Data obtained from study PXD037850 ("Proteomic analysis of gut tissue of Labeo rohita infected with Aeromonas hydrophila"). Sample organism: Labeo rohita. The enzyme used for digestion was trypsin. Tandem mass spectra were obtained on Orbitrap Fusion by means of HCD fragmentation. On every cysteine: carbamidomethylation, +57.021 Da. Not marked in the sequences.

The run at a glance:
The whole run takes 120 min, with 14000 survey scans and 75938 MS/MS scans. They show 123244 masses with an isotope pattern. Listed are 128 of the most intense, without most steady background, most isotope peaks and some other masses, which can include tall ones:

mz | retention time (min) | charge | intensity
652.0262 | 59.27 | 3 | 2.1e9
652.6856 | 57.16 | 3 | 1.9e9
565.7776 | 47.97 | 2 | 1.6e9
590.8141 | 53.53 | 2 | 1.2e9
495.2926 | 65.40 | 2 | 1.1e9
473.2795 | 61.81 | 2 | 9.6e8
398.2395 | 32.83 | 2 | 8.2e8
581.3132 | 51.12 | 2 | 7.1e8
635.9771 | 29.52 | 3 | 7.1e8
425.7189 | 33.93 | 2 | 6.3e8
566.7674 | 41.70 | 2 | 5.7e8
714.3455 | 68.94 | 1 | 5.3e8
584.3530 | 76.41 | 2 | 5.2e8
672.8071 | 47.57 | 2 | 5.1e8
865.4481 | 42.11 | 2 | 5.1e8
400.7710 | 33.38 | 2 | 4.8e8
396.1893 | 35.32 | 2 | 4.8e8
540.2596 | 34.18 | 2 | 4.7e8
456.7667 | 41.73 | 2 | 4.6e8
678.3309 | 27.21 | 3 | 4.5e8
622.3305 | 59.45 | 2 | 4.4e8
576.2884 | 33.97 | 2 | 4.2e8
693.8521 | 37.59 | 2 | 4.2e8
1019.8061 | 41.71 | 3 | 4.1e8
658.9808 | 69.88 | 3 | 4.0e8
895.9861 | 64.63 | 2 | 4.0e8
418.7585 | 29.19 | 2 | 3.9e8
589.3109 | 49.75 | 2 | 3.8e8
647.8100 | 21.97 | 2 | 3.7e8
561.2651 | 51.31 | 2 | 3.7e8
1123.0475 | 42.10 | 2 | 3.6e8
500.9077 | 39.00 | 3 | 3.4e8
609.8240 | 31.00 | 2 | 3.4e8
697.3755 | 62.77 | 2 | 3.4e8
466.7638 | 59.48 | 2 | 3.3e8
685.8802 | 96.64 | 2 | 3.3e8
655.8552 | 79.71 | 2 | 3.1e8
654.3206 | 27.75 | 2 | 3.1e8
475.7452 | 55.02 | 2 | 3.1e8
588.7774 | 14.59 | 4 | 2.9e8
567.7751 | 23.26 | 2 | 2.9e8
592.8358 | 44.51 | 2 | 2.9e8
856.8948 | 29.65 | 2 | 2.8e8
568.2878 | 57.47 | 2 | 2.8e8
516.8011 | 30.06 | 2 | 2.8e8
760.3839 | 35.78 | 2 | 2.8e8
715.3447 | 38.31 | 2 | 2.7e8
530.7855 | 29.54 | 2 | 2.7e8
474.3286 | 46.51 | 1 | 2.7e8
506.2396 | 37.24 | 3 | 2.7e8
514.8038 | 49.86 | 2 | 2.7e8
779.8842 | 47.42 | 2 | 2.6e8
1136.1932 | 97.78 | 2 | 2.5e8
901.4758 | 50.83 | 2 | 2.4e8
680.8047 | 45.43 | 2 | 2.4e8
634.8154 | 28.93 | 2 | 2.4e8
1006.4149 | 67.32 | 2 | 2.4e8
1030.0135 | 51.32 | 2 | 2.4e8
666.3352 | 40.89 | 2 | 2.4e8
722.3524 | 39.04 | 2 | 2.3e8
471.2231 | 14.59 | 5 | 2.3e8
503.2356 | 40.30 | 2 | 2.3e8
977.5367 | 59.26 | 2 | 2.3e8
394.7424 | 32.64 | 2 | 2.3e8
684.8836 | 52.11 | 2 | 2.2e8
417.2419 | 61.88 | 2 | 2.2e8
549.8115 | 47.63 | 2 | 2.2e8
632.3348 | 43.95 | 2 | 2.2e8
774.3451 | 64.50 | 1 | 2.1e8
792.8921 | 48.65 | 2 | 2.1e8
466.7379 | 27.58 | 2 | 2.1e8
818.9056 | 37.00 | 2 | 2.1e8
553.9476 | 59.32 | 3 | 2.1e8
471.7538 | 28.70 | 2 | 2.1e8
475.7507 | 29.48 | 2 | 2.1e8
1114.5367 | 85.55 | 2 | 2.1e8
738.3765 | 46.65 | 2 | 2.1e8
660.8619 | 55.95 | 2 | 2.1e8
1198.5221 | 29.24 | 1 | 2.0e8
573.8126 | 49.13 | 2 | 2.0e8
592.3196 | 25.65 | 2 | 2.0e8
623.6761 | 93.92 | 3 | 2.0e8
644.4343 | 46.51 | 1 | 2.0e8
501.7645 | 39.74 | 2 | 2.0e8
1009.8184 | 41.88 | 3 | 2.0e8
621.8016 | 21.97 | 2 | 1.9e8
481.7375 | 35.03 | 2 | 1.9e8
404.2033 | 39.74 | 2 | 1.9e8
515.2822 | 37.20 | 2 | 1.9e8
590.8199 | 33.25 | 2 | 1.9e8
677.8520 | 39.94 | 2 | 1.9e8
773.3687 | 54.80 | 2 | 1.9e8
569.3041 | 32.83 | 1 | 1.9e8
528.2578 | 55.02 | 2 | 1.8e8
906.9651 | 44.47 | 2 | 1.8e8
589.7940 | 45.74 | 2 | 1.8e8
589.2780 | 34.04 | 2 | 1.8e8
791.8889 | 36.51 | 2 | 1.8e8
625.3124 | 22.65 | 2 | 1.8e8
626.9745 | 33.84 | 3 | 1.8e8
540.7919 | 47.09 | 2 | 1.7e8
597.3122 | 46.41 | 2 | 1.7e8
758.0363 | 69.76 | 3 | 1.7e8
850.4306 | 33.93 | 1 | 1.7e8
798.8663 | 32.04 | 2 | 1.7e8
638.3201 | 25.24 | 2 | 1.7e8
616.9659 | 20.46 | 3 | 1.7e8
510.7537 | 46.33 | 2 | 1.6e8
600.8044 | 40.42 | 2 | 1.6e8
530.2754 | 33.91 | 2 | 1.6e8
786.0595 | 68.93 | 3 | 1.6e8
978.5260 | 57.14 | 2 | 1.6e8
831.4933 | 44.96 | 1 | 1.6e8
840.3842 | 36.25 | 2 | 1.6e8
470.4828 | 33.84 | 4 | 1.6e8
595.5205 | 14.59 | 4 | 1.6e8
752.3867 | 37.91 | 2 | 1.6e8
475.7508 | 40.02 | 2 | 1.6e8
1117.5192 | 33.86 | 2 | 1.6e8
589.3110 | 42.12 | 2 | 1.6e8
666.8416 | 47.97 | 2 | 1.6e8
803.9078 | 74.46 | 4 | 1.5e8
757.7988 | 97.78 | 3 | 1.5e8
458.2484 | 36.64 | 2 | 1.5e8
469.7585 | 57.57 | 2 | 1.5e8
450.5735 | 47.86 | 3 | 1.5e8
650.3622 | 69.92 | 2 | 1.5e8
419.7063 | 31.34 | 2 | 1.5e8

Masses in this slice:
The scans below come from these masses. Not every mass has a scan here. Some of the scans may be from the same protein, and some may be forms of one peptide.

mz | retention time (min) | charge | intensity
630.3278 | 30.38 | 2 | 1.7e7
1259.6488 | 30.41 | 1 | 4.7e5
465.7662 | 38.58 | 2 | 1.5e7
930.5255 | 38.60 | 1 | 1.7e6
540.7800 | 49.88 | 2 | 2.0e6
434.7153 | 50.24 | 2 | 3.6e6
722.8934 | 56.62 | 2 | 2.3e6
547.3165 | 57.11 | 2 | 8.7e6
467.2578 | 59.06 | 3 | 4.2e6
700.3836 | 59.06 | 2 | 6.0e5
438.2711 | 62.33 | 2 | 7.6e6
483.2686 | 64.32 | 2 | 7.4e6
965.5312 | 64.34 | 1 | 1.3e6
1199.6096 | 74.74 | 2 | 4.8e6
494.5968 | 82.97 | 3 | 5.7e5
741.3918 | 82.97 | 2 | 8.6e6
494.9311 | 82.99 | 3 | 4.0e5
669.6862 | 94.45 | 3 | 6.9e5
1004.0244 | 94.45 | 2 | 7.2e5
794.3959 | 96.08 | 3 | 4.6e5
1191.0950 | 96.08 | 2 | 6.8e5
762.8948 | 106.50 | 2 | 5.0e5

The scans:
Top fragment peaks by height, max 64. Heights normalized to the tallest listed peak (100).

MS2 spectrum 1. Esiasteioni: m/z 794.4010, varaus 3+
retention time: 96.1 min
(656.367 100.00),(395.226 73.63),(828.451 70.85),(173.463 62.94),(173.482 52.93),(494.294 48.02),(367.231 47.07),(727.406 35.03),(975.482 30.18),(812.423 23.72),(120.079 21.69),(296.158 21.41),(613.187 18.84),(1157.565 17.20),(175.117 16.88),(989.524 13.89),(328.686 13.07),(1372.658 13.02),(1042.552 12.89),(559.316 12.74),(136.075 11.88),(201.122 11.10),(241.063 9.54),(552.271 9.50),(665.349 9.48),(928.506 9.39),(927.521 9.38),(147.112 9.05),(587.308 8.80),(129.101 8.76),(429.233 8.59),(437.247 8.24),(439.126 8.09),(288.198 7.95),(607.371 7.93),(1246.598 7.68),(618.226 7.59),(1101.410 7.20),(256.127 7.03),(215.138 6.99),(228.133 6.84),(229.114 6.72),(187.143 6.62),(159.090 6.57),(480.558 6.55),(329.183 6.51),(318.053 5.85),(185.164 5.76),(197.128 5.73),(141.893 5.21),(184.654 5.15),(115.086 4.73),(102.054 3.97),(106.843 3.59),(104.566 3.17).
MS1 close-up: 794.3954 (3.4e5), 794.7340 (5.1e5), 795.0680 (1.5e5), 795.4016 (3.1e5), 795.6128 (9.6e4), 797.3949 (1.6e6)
Candidate peptides: {"[Gln->pyro-Glu]-QIAVVITDGESQDDVTAPAAELR": "firm"}
Annotation: 102.054 [imm(E)]; 175.117 [y1]; 187.143 [int IT-CO]; 197.128 [a2]; 201.122 [int VT]; 215.138 [int IT]; 288.198 [y2]; 296.158 [b3]; 328.686 [y6(2+)]; 367.231 [a4]; 395.226 [b4]; 429.233 [int VITD]; 494.294 [b5]; 559.316 [y5]; 607.371 [b6]; 656.367 [y6]; 727.406 [y7]; 828.451 [y8]; 927.521 [y9]; 1042.552 [y10]; 1157.565 [y11]; 1372.658 [y13]

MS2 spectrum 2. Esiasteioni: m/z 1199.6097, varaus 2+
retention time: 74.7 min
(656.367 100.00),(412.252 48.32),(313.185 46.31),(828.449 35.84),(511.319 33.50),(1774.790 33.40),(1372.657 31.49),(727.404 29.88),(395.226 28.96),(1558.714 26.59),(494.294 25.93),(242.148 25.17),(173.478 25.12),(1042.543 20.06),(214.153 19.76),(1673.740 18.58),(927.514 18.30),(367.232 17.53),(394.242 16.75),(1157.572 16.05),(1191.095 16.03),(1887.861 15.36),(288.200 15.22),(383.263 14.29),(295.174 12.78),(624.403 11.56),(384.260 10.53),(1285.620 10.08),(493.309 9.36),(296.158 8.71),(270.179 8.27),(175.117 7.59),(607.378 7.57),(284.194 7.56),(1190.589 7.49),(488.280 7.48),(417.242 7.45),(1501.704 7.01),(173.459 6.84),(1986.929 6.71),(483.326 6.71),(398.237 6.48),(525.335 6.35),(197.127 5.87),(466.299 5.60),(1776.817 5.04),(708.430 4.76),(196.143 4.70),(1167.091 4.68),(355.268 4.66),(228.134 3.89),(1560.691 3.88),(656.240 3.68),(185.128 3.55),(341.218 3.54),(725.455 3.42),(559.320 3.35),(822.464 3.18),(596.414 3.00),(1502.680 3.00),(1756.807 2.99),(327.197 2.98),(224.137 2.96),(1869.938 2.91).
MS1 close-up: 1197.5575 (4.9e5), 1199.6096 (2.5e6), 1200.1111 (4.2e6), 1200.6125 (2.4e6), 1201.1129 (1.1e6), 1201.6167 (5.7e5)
Relative to scan 1, this peptide measures about 17.02 Da heavier. Shared peaks include that scan's y5, y6, y7, y8, y9, y10, y11 and y13. Moved by the same mass: scan 1's b3 to 313.185, b4 to 412.252, b5 to 511.319, b6 to 624.403.
Candidate peptides: {"QIAVVITDGESQDDVTAPAAELR": "firm"}
Annotation: 175.117 [y1]; 185.128 [int IA]; 214.153 [a2]; 224.137 [b2-H2O]; 242.148 [b2]; 270.179 [int AVV]; 284.194 [int IAV]; 288.200 [y2]; 295.174 [b3-H2O]; 296.158 [b3-NH3]; 313.185 [b3]; 383.263 [int IAVV]; 384.260 [a4]; 394.242 [b4-H2O]; 395.226 [b4-NH3]; 412.252 [b4]; 417.242 [y3]; 483.326 [a5]; 488.280 [y4]; 493.309 [b5-H2O]; 494.294 [b5-NH3]; 511.319 [b5]; 559.320 [y5]; 607.378 [b6-NH3]; 624.403 [b6]; 656.367 [y6]; 708.430 [b7-NH3]; 725.455 [b7]; 727.404 [y7]; 822.464 [b8-H2O]; 828.449 [y8]; 927.514 [y9]; 1042.543 [y10]; 1157.572 [y11]; 1190.589 [p-H2O(2+)]; 1191.095 [p-NH3(2+)]; 1285.620 [y12]; 1372.657 [y13]; 1501.704 [y14]; 1558.714 [y15]; 1673.740 [y16]; 1774.790 [y17]; 1887.861 [y18]; 1986.929 [y19]

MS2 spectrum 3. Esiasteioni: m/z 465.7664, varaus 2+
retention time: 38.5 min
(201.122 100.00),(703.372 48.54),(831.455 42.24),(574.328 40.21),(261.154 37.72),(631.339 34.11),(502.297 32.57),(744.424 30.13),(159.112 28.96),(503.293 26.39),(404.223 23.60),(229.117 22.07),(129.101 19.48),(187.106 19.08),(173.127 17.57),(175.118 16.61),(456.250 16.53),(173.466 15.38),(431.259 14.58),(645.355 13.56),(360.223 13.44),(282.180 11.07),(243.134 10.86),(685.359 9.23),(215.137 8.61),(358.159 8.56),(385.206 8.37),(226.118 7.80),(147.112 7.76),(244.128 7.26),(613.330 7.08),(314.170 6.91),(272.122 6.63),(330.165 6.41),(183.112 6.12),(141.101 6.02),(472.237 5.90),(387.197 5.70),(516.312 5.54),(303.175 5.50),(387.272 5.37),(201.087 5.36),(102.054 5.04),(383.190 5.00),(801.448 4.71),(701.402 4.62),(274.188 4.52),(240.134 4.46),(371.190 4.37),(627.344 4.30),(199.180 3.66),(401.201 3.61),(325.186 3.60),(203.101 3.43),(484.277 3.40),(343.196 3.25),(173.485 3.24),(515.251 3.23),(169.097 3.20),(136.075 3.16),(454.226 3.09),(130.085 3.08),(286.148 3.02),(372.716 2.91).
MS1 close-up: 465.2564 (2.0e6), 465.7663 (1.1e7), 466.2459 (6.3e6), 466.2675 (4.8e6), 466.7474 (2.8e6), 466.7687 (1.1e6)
Candidate peptides: {"VSLEAAVNK": "firm"}
Annotation: 102.054 [imm(E)]; 129.101 [y1-H2O]; 130.085 [y1-NH3]; 147.112 [y1]; 159.112 [a2]; 169.097 [b2-H2O]; 187.106 [b2]; 244.128 [y2-NH3]; 261.154 [y2]; 272.122 [int EAA]; 282.180 [b3-H2O]; 314.170 [int LEA]; 330.165 [int SLE]; 343.196 [y3-NH3]; 360.223 [y3]; 371.190 [int EAAV]; 372.716 [y7(2+)]; 385.206 [int LEAA]; 401.201 [int SLEA]; 431.259 [y4]; 502.297 [y5]; 613.330 [y6-H2O]; 631.339 [y6]; 744.424 [y7]; 831.455 [y8]

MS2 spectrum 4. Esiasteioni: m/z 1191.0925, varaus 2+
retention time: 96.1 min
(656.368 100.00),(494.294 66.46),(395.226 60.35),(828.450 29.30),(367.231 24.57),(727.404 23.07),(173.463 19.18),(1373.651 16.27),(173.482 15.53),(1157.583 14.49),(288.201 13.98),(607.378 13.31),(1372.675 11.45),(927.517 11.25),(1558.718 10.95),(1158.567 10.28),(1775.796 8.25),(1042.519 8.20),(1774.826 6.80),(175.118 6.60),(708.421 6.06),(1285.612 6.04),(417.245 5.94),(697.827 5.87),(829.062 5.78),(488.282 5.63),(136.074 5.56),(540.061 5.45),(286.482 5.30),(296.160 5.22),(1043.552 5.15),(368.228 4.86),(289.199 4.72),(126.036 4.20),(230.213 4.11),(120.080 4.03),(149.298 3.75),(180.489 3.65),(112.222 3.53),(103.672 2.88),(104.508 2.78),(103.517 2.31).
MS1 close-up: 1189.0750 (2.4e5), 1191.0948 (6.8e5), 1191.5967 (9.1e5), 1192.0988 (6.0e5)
The same neutral mass as scan 1, at another charge and at about the same time. The peaks in common include scan 1's y1, y2, y6, y7, y8, y9, y11 and y13.
Candidate peptides: {"[Gln->pyro-Glu]-QIAVVITDGESQDDVTAPAAELR": "firm"}
Annotation: 175.118 [y1]; 288.201 [y2]; 296.160 [b3]; 367.231 [a4]; 395.226 [b4]; 417.245 [y3]; 488.282 [y4]; 494.294 [b5]; 607.378 [b6]; 656.368 [y6]; 708.421 [b7]; 727.404 [y7]; 828.450 [y8]; 927.517 [y9]; 1157.583 [y11]; 1285.612 [y12]; 1372.675 [y13]; 1558.718 [y15]; 1774.826 [y17]

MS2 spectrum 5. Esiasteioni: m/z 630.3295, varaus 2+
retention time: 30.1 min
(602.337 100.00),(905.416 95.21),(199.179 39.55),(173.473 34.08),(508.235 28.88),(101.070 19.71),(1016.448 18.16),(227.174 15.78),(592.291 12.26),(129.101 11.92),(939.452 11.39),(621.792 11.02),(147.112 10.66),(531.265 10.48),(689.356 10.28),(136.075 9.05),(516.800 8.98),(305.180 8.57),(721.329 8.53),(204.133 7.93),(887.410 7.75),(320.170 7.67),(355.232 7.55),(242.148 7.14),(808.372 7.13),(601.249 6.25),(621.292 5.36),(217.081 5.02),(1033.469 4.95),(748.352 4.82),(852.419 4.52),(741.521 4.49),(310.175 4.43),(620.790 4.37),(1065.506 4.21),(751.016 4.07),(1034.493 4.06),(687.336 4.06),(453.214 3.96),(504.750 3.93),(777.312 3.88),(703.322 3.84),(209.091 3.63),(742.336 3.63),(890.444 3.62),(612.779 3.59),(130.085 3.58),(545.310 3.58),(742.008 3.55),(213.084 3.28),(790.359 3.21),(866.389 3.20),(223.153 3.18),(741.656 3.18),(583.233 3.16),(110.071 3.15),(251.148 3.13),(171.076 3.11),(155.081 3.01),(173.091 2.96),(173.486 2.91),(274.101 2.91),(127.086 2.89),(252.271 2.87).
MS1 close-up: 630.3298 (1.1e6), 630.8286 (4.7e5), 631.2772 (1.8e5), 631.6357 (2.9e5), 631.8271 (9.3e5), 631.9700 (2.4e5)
Candidate peptides: {"IIQPSEGTETGK": "firm"}
Annotation: 101.070 [imm(Q)]; 129.101 [y1-H2O]; 130.085 [y1-NH3]; 147.112 [y1]; 199.179 [a2]; 204.133 [y2]; 217.081 [int SE]; 227.174 [b2]; 242.148 [int IQ]; 274.101 [int SEG]; 305.180 [y3]; 355.232 [b3]; 453.214 [y9(2+)]; 508.235 [y10-H2O(2+)]; 592.291 [y6]; 703.322 [y7-H2O]; 721.329 [y7]; 790.359 [y8-H2O]; 887.410 [y9-H2O]; 905.416 [y9]; 1016.448 [y10-NH3]; 1033.469 [y10]

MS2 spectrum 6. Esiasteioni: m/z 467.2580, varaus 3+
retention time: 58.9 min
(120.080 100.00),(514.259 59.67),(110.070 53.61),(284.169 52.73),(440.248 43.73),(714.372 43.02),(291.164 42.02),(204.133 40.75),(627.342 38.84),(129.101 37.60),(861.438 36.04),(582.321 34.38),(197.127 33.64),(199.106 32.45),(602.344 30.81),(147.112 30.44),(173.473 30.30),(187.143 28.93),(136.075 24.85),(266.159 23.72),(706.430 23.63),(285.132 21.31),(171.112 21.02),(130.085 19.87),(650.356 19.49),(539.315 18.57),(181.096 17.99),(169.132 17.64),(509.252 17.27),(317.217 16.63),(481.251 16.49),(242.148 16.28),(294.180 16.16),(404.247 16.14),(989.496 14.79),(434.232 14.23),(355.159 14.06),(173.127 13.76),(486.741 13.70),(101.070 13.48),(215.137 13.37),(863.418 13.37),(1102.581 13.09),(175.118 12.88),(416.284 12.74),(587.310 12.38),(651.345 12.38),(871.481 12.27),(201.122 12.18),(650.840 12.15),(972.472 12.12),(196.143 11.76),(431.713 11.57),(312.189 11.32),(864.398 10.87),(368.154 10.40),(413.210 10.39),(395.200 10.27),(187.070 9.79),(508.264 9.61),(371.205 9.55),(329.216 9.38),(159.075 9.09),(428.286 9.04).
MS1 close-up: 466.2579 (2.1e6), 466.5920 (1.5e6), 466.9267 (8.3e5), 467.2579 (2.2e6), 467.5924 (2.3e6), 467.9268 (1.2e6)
Candidate peptides: {"VPTLQFSLTEHK": "firm"}
Annotation: 101.070 [imm(Q)]; 110.070 [imm(H)]; 120.080 [imm(F)]; 129.101 [y1-H2O]; 130.085 [y1-NH3]; 147.112 [y1]; 169.132 [a2]; 171.112 [int PT-CO]; 173.127 [int SL-CO]; 181.096 [int PT-H2O]; 187.143 [int TL-CO]; 197.127 [b2]; 199.106 [int PT]; 201.122 [int SL]; 215.137 [int TL]; 242.148 [int LQ]; 266.159 [y2-H2O]; 284.169 [y2]; 294.180 [int PTL-H2O]; 312.189 [int PTL]; 368.154 [int TEH]; 395.200 [y3-H2O]; 413.210 [y3]; 434.232 [y11(3+)]; 440.248 [int PTLQ]; 486.741 [y8-NH3(2+)]; 514.259 [y4]; 539.315 [b5]; 587.310 [int PTLQF]; 627.342 [y5]; 650.840 [y11(2+)]; 651.345 [y11(2+) isotope]; 714.372 [y6]; 861.438 [y7]; 972.472 [y8-NH3]; 989.496 [y8]; 1102.581 [y9]

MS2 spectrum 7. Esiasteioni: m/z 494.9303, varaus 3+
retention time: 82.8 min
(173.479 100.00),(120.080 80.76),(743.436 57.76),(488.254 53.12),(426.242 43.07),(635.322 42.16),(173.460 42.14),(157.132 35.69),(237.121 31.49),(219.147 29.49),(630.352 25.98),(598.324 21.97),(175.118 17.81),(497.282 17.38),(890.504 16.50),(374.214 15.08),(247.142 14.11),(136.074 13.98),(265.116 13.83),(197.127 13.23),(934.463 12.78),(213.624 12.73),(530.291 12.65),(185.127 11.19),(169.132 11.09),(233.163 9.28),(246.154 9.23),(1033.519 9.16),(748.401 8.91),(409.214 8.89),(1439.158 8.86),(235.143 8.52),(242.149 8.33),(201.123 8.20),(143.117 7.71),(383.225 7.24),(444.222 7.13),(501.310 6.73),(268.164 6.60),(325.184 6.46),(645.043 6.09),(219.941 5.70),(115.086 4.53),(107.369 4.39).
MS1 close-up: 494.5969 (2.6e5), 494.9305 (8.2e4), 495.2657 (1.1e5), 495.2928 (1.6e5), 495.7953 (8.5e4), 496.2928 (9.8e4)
Candidate peptides: {"ALTYVADLFNQAR picked at isotope +1": "firm"}
Annotation: 120.080 [imm(F)]; 136.074 [imm(Y)]; 157.132 [a2]; 175.118 [y1]; 185.127 [b2]; 246.154 [y2]; 268.164 [b3-H2O]; 374.214 [y3]; 488.254 [y4]; 530.291 [b5-H2O]; 635.322 [y5]; 748.401 [y6]; 934.463 [y8]

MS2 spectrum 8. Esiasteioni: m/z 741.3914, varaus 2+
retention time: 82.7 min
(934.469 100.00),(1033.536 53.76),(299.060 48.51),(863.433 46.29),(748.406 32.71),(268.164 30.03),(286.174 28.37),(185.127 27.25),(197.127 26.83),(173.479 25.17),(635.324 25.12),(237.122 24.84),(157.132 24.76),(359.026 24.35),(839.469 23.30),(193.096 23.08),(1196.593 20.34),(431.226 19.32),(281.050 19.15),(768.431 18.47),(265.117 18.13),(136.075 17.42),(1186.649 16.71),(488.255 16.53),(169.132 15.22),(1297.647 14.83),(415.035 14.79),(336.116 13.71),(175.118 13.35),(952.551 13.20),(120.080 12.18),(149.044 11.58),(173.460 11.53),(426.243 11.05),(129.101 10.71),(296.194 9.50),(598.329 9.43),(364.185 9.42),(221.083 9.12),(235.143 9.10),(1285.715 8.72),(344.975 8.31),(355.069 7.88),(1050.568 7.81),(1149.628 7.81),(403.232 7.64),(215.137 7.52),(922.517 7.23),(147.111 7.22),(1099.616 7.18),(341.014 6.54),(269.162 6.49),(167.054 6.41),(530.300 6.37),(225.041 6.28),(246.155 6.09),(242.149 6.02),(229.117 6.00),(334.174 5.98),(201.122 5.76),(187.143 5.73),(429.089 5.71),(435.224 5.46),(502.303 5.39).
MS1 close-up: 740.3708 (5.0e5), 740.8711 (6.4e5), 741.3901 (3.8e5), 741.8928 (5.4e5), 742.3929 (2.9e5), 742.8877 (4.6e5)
Candidate peptides: {"ALTYVADLFNQAR": "firm"}
Annotation: 120.080 [imm(F)]; 136.075 [imm(Y)]; 157.132 [a2]; 175.118 [y1]; 185.127 [b2]; 187.143 [int LT-CO]; 197.127 [int LT-H2O]; 201.122 [int DL-CO]; 215.137 [int LT]; 229.117 [int DL]; 237.122 [int TY-CO]; 246.155 [y2]; 265.117 [int TY]; 268.164 [b3-H2O]; 286.174 [b3]; 334.174 [int YVA]; 364.185 [int TYV]; 431.226 [b4-H2O]; 435.224 [int TYVA]; 488.255 [y4]; 530.300 [b5-H2O]; 635.324 [y5]; 748.406 [y6]; 863.433 [y7]; 934.469 [y8]; 1033.536 [y9]; 1196.593 [y10]; 1297.647 [y11]

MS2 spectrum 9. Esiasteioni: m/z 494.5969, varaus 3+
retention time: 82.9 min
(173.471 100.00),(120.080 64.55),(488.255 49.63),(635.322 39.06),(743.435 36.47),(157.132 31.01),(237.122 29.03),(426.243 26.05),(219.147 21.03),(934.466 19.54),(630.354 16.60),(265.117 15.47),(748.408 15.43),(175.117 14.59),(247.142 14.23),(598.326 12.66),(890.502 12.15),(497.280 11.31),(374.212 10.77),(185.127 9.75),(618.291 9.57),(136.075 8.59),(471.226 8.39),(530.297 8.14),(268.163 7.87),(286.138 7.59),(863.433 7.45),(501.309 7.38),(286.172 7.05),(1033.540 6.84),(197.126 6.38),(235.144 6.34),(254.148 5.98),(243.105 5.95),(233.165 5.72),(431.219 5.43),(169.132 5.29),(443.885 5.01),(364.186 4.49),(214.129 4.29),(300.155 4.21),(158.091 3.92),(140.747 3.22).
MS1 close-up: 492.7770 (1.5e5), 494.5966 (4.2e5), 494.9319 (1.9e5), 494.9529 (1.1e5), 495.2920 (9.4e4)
The same neutral mass as scan 8, in a different charge state and at about the same time. Recurring here: scan 8's b3, y1, y4, y5, y6, y7, y8 and y9.
Candidate peptides: {"ALTYVADLFNQAR": "firm"}
Annotation: 120.080 [imm(F)]; 136.075 [imm(Y)]; 157.132 [a2]; 158.091 [y1-NH3]; 175.117 [y1]; 185.127 [b2]; 237.122 [int TY-CO]; 243.105 [int NQ]; 265.117 [int TY]; 268.163 [b3-H2O]; 286.138 [int VAD]; 286.172 [b3]; 300.155 [int ADL]; 364.186 [int TYV]; 374.212 [y3]; 471.226 [y4-NH3]; 488.255 [y4]; 530.297 [b5-H2O]; 618.291 [y5-NH3]; 635.322 [y5]; 748.408 [y6]; 863.433 [y7]; 934.466 [y8]; 1033.540 [y9]

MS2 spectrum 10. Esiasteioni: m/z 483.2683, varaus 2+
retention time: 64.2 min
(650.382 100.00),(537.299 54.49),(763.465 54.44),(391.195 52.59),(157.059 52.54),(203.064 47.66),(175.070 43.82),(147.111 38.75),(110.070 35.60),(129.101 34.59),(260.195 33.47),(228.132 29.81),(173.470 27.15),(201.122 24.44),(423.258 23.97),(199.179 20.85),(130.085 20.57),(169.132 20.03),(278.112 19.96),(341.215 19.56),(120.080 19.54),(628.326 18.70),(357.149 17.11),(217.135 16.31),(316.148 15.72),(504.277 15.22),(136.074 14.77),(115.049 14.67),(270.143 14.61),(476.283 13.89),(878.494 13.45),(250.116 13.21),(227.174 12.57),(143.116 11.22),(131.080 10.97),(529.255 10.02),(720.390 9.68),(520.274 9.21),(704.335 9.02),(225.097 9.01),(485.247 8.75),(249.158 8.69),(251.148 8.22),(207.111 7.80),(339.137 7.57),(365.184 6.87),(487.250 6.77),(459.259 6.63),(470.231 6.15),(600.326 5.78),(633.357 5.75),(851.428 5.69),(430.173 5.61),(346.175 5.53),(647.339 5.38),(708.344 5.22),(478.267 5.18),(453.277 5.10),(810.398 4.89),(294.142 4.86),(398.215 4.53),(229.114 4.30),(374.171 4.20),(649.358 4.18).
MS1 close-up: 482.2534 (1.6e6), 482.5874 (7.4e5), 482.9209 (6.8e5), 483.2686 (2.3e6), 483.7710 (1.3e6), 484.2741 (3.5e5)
Candidate peptides: {"SDILNYIK": "firm"}
Annotation: 129.101 [y1-H2O]; 130.085 [y1-NH3]; 136.074 [imm(Y)]; 147.111 [y1]; 175.070 [a2]; 199.179 [int IL-CO]; 201.122 [int DI-CO]; 203.064 [b2]; 227.174 [int IL]; 228.132 [int LN]; 229.114 [int DI]; 250.116 [int NY-CO]; 260.195 [y2]; 278.112 [int NY]; 316.148 [b3]; 341.215 [int ILN]; 391.195 [int LNY]; 423.258 [y3]; 504.277 [int ILNY]; 520.274 [y4-NH3]; 537.299 [y4]; 633.357 [y5-NH3]; 650.382 [y5]; 763.465 [y6]; 878.494 [y7]

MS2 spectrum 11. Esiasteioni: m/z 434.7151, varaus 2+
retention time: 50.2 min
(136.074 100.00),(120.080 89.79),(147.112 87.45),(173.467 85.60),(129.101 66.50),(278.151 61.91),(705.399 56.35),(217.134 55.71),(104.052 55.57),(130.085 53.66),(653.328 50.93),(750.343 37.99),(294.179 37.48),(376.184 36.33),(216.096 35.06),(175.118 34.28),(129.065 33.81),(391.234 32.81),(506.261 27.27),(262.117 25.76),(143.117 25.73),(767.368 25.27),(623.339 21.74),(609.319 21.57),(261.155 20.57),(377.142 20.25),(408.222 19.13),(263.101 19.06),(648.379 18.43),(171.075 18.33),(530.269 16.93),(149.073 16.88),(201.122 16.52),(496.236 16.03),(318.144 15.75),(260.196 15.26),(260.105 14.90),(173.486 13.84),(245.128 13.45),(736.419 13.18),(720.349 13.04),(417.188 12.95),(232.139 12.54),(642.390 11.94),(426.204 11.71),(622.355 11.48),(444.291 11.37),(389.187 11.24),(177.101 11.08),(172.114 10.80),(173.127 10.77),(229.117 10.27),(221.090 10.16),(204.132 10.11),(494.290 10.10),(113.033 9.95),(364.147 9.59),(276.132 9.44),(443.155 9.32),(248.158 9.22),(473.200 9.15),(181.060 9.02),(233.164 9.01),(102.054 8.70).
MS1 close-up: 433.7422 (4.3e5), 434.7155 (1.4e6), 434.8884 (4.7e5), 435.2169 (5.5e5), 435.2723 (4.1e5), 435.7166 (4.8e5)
Candidate peptides: {"TNFDLMK": "firm"}
Annotation: 104.052 [imm(M)]; 120.080 [imm(F)]; 129.101 [y1-H2O]; 130.085 [y1-NH3]; 147.112 [y1]; 216.096 [b2]; 278.151 [y2]; 376.184 [int FDL]; 377.142 [int NFD]; 391.234 [y3]; 506.261 [y4]; 653.328 [y5]; 750.343 [y6-NH3]; 767.368 [y6]

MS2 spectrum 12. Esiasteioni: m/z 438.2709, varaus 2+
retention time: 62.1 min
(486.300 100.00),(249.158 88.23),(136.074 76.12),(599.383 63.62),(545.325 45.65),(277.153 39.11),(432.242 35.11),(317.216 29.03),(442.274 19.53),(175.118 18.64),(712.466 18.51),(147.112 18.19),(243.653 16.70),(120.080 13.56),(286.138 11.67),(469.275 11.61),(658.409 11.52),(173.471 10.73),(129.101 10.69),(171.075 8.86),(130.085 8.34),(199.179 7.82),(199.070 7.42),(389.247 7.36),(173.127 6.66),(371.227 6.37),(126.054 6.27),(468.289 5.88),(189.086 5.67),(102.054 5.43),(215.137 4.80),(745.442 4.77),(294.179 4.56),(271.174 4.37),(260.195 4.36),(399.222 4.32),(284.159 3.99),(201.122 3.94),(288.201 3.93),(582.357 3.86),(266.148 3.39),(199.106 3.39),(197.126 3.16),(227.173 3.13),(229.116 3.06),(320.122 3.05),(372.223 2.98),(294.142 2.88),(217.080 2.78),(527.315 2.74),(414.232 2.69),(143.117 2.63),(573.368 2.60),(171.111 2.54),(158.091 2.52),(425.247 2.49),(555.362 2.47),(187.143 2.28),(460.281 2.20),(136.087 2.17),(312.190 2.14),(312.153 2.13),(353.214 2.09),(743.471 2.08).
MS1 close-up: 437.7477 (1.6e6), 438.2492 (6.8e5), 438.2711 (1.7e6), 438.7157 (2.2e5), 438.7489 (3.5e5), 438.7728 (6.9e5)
Candidate peptides: {"YLLPTIR": "firm"}
Annotation: 136.074 [imm(Y)]; 158.091 [y1-NH3]; 171.111 [int PT-CO]; 175.118 [y1]; 187.143 [int TI-CO]; 197.126 [int TI-H2O]; 199.106 [int PT]; 199.179 [int LL-CO]; 215.137 [int TI]; 227.173 [int LL]; 243.653 [y4(2+)]; 249.158 [a2]; 271.174 [y2-NH3]; 277.153 [b2]; 288.201 [y2]; 294.179 [int LPT-H2O]; 312.190 [int LPT]; 372.223 [b3-H2O]; 389.247 [y3]; 468.289 [y4-H2O]; 469.275 [b4-H2O]; 486.300 [y4]; 582.357 [y5-NH3]; 599.383 [y5]; 712.466 [y6]
Probably mixed in: ESLIDGIK [z=2] - 147.112 [y1]; 217.080 [b2]; 260.195 [y2]; 317.216 [y3]; 432.242 [y4]; 545.325 [y5]; 658.409 [y6]; 745.442 [y7]

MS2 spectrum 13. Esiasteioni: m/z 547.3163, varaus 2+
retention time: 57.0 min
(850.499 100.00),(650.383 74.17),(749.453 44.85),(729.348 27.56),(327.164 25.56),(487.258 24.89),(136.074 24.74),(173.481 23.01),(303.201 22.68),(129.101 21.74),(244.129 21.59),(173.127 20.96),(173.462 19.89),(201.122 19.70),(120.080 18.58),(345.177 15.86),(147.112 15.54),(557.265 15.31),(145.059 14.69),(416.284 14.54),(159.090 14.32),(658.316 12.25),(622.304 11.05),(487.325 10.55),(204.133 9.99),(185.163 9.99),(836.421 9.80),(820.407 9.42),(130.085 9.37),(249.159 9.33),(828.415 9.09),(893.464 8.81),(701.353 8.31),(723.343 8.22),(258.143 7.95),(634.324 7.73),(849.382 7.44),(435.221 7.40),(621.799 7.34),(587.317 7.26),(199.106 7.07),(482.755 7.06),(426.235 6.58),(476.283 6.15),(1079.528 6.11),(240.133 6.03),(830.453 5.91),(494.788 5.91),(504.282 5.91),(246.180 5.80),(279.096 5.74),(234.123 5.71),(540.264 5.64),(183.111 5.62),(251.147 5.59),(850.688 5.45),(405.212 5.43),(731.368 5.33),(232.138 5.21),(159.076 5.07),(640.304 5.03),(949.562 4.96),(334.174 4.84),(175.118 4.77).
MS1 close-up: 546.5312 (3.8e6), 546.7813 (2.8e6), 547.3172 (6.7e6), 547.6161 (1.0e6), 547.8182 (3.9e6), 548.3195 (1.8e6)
Candidate peptides: {"SGVTVYALGVK": "firm"}
Annotation: 129.101 [y1-H2O]; 130.085 [y1-NH3]; 136.074 [imm(Y)]; 145.059 [b2]; 147.112 [y1]; 173.127 [int VT-CO]; 183.111 [int VT-H2O]; 201.122 [int VT]; 240.133 [int GVT-H2O]; 244.129 [b3]; 246.180 [y2]; 258.143 [int GVT]; 303.201 [y3]; 327.164 [b4-H2O]; 334.174 [int VYA]; 345.177 [b4]; 405.212 [int YALG]; 416.284 [y4]; 426.235 [b5-H2O]; 435.221 [int TVYA]; 487.325 [y5]; 494.788 [y10-H2O(2+)]; 650.383 [y6]; 749.453 [y7]; 850.499 [y8]; 949.562 [y9]
Probably mixed in: TSRPDTAVIYDAGEKFEVGK [z=4] - 204.133 [y2]; 557.265 [b5]; 658.316 [b6]; 729.348 [b7]; 828.415 [b8]; 893.464 [y8]; 1079.528 [y10]

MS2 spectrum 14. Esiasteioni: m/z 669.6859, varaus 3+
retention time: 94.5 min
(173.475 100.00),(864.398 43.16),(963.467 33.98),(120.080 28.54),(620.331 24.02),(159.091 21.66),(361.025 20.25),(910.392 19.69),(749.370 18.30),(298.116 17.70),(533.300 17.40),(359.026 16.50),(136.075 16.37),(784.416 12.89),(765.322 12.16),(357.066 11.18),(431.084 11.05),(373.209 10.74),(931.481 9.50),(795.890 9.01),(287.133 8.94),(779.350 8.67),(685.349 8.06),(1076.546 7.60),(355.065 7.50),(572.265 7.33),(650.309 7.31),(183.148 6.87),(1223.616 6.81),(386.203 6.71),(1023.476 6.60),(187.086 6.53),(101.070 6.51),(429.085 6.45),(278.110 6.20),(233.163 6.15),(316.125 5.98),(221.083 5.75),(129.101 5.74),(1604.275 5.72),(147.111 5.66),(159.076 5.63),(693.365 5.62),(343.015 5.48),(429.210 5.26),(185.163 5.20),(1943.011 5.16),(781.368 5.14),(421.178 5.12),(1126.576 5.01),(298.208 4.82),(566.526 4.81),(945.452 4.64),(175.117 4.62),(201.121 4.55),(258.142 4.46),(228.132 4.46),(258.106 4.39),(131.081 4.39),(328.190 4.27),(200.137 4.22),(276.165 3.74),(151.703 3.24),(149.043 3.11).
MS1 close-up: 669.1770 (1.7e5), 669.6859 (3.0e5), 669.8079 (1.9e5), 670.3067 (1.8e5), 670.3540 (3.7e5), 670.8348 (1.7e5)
Candidate peptides: {"SAQVADIVFIVDESGSITR": "firm"}
Annotation: 101.070 [imm(Q)]; 120.080 [imm(F)]; 131.081 [a2]; 159.076 [b2]; 175.117 [y1]; 258.142 [int GSI]; 276.165 [y2]; 287.133 [b3]; 386.203 [b4]; 533.300 [y5]; 572.265 [b6]; 620.331 [y6]; 685.349 [b7]; 749.370 [y7]; 784.416 [b8]; 864.398 [y8]; 931.481 [b9]; 945.452 [y9-H2O]; 963.467 [y9]; 1076.546 [y10]; 1223.616 [y11]

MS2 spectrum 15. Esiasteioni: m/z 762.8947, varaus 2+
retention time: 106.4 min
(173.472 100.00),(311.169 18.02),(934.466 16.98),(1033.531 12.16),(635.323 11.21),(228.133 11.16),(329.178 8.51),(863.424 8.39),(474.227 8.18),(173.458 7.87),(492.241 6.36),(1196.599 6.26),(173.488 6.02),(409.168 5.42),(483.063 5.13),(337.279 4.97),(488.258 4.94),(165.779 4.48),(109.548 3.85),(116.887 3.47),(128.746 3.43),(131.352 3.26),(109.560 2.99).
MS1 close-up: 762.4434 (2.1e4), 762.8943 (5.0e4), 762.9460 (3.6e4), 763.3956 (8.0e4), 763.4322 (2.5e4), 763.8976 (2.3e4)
Compared with scan 9, this peptide measures about 43.01 Da heavier. The peaks in common include that scan's y4, y5, y7, y8 and y9. Shifted by that mass: scan 9's b2 to 228.133, b3 to 329.178.
Candidate peptides: {"[Carbamyl]-ALTYVADLFNQAR": "good"}
Annotation: 228.133 [b2]; 311.169 [b3-H2O]; 329.178 [b3]; 474.227 [b4-H2O]; 488.258 [y4]; 492.241 [b4]; 635.323 [y5]; 863.424 [y7]; 934.466 [y8]; 1033.531 [y9]; 1196.599 [y10]

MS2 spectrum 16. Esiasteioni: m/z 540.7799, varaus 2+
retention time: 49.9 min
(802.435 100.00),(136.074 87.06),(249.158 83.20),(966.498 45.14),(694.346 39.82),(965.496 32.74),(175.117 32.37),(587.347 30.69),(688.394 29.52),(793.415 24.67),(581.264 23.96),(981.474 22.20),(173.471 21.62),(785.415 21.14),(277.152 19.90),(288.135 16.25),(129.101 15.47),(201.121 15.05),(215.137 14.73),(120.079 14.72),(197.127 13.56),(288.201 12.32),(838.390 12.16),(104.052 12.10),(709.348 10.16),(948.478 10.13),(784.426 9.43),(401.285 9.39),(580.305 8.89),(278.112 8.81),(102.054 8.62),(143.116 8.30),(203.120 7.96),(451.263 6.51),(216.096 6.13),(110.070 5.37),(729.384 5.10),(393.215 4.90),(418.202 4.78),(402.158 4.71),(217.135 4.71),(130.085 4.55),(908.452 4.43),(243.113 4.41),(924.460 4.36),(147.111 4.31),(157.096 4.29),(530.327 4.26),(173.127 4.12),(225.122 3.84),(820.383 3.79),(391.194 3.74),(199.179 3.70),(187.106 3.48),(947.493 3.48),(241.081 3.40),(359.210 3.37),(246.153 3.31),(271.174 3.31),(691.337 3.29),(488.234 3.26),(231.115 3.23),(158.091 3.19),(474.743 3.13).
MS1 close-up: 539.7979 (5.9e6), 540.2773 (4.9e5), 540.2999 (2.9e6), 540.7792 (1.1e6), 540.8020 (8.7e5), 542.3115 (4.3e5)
Candidate peptides: {"VGMVLYNER": "firm"}
Annotation: 102.054 [imm(E)]; 104.052 [imm(M)]; 129.101 [a2]; 136.074 [imm(Y)]; 157.096 [b2]; 158.091 [y1-NH3]; 175.117 [y1]; 288.135 [b3]; 391.194 [int LYN]; 418.202 [y3]; 581.264 [y4]; 694.346 [y5]; 793.415 [y6]; 924.460 [y7]; 981.474 [y8]

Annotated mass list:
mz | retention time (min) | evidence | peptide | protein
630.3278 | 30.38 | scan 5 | IIQPSEGTETGK | Collagen alpha-6(VI) chain (A0ABQ8LZM1)
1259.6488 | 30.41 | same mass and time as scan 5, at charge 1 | IIQPSEGTETGK | Collagen alpha-6(VI) chain (A0ABQ8LZM1)
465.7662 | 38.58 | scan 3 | VSLEAAVNK | Collagen alpha-6(VI) chain (A0ABQ8LZM1)
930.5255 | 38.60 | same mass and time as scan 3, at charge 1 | VSLEAAVNK | Collagen alpha-6(VI) chain (A0ABQ8LZM1)
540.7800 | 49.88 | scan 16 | VGMVLYNER | Collagen alpha-6(VI) chain (A0ABQ8LZM1)
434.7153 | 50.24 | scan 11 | TNFDLMK | Collagen alpha-6(VI) chain (A0ABQ8LZM1)
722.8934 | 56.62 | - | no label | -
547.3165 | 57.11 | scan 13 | SGVTVYALGVK | Collagen alpha-6(VI) chain (A0ABQ8LZM1)
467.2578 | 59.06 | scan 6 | VPTLQFSLTEHK | Collagen alpha-6(VI) chain (A0ABQ8LZM1)
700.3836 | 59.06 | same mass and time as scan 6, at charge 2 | VPTLQFSLTEHK | Collagen alpha-6(VI) chain (A0ABQ8LZM1)
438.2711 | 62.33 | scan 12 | YLLPTIR | Collagen alpha-6(VI) chain (A0ABQ8LZM1)
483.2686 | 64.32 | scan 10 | SDILNYIK | Collagen alpha-6(VI) chain (A0ABQ8LZM1)
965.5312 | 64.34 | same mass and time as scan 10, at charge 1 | SDILNYIK | Collagen alpha-6(VI) chain (A0ABQ8LZM1)
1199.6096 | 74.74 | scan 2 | QIAVVITDGESQDDVTAPAAELR | Collagen alpha-6(VI) chain (A0ABQ8LZM1)
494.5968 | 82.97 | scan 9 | ALTYVADLFNQAR | Collagen alpha-6(VI) chain (A0ABQ8LZM1)
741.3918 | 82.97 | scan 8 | ALTYVADLFNQAR | Collagen alpha-6(VI) chain (A0ABQ8LZM1)
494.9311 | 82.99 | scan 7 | ALTYVADLFNQAR picked at isotope +1 | Collagen alpha-6(VI) chain (A0ABQ8LZM1)
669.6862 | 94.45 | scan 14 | SAQVADIVFIVDESGSITR | Collagen alpha-6(VI) chain (A0ABQ8LZM1)
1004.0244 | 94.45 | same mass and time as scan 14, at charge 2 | SAQVADIVFIVDESGSITR | Collagen alpha-6(VI) chain (A0ABQ8LZM1)
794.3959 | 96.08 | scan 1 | [Gln->pyro-Glu]-QIAVVITDGESQDDVTAPAAELR | Collagen alpha-6(VI) chain (A0ABQ8LZM1)
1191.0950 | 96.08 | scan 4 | [Gln->pyro-Glu]-QIAVVITDGESQDDVTAPAAELR | Collagen alpha-6(VI) chain (A0ABQ8LZM1)
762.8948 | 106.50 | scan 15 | [Carbamyl]-ALTYVADLFNQAR | Collagen alpha-6(VI) chain (A0ABQ8LZM1)

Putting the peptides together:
- Scans 1, 2, 3, 4, 5, 6, 7, 8, 9, 10, 11, 12, 13, 14, 15 and 16: 11 peptides of Collagen alpha-6(VI) chain (H4Q32_017381, A0ABQ8LZM1). These scans cover residues 315-321, 355-380, 399-407, 421-428, 465-487, 489-499, 595-606 and 609-642 of its 2437 residues.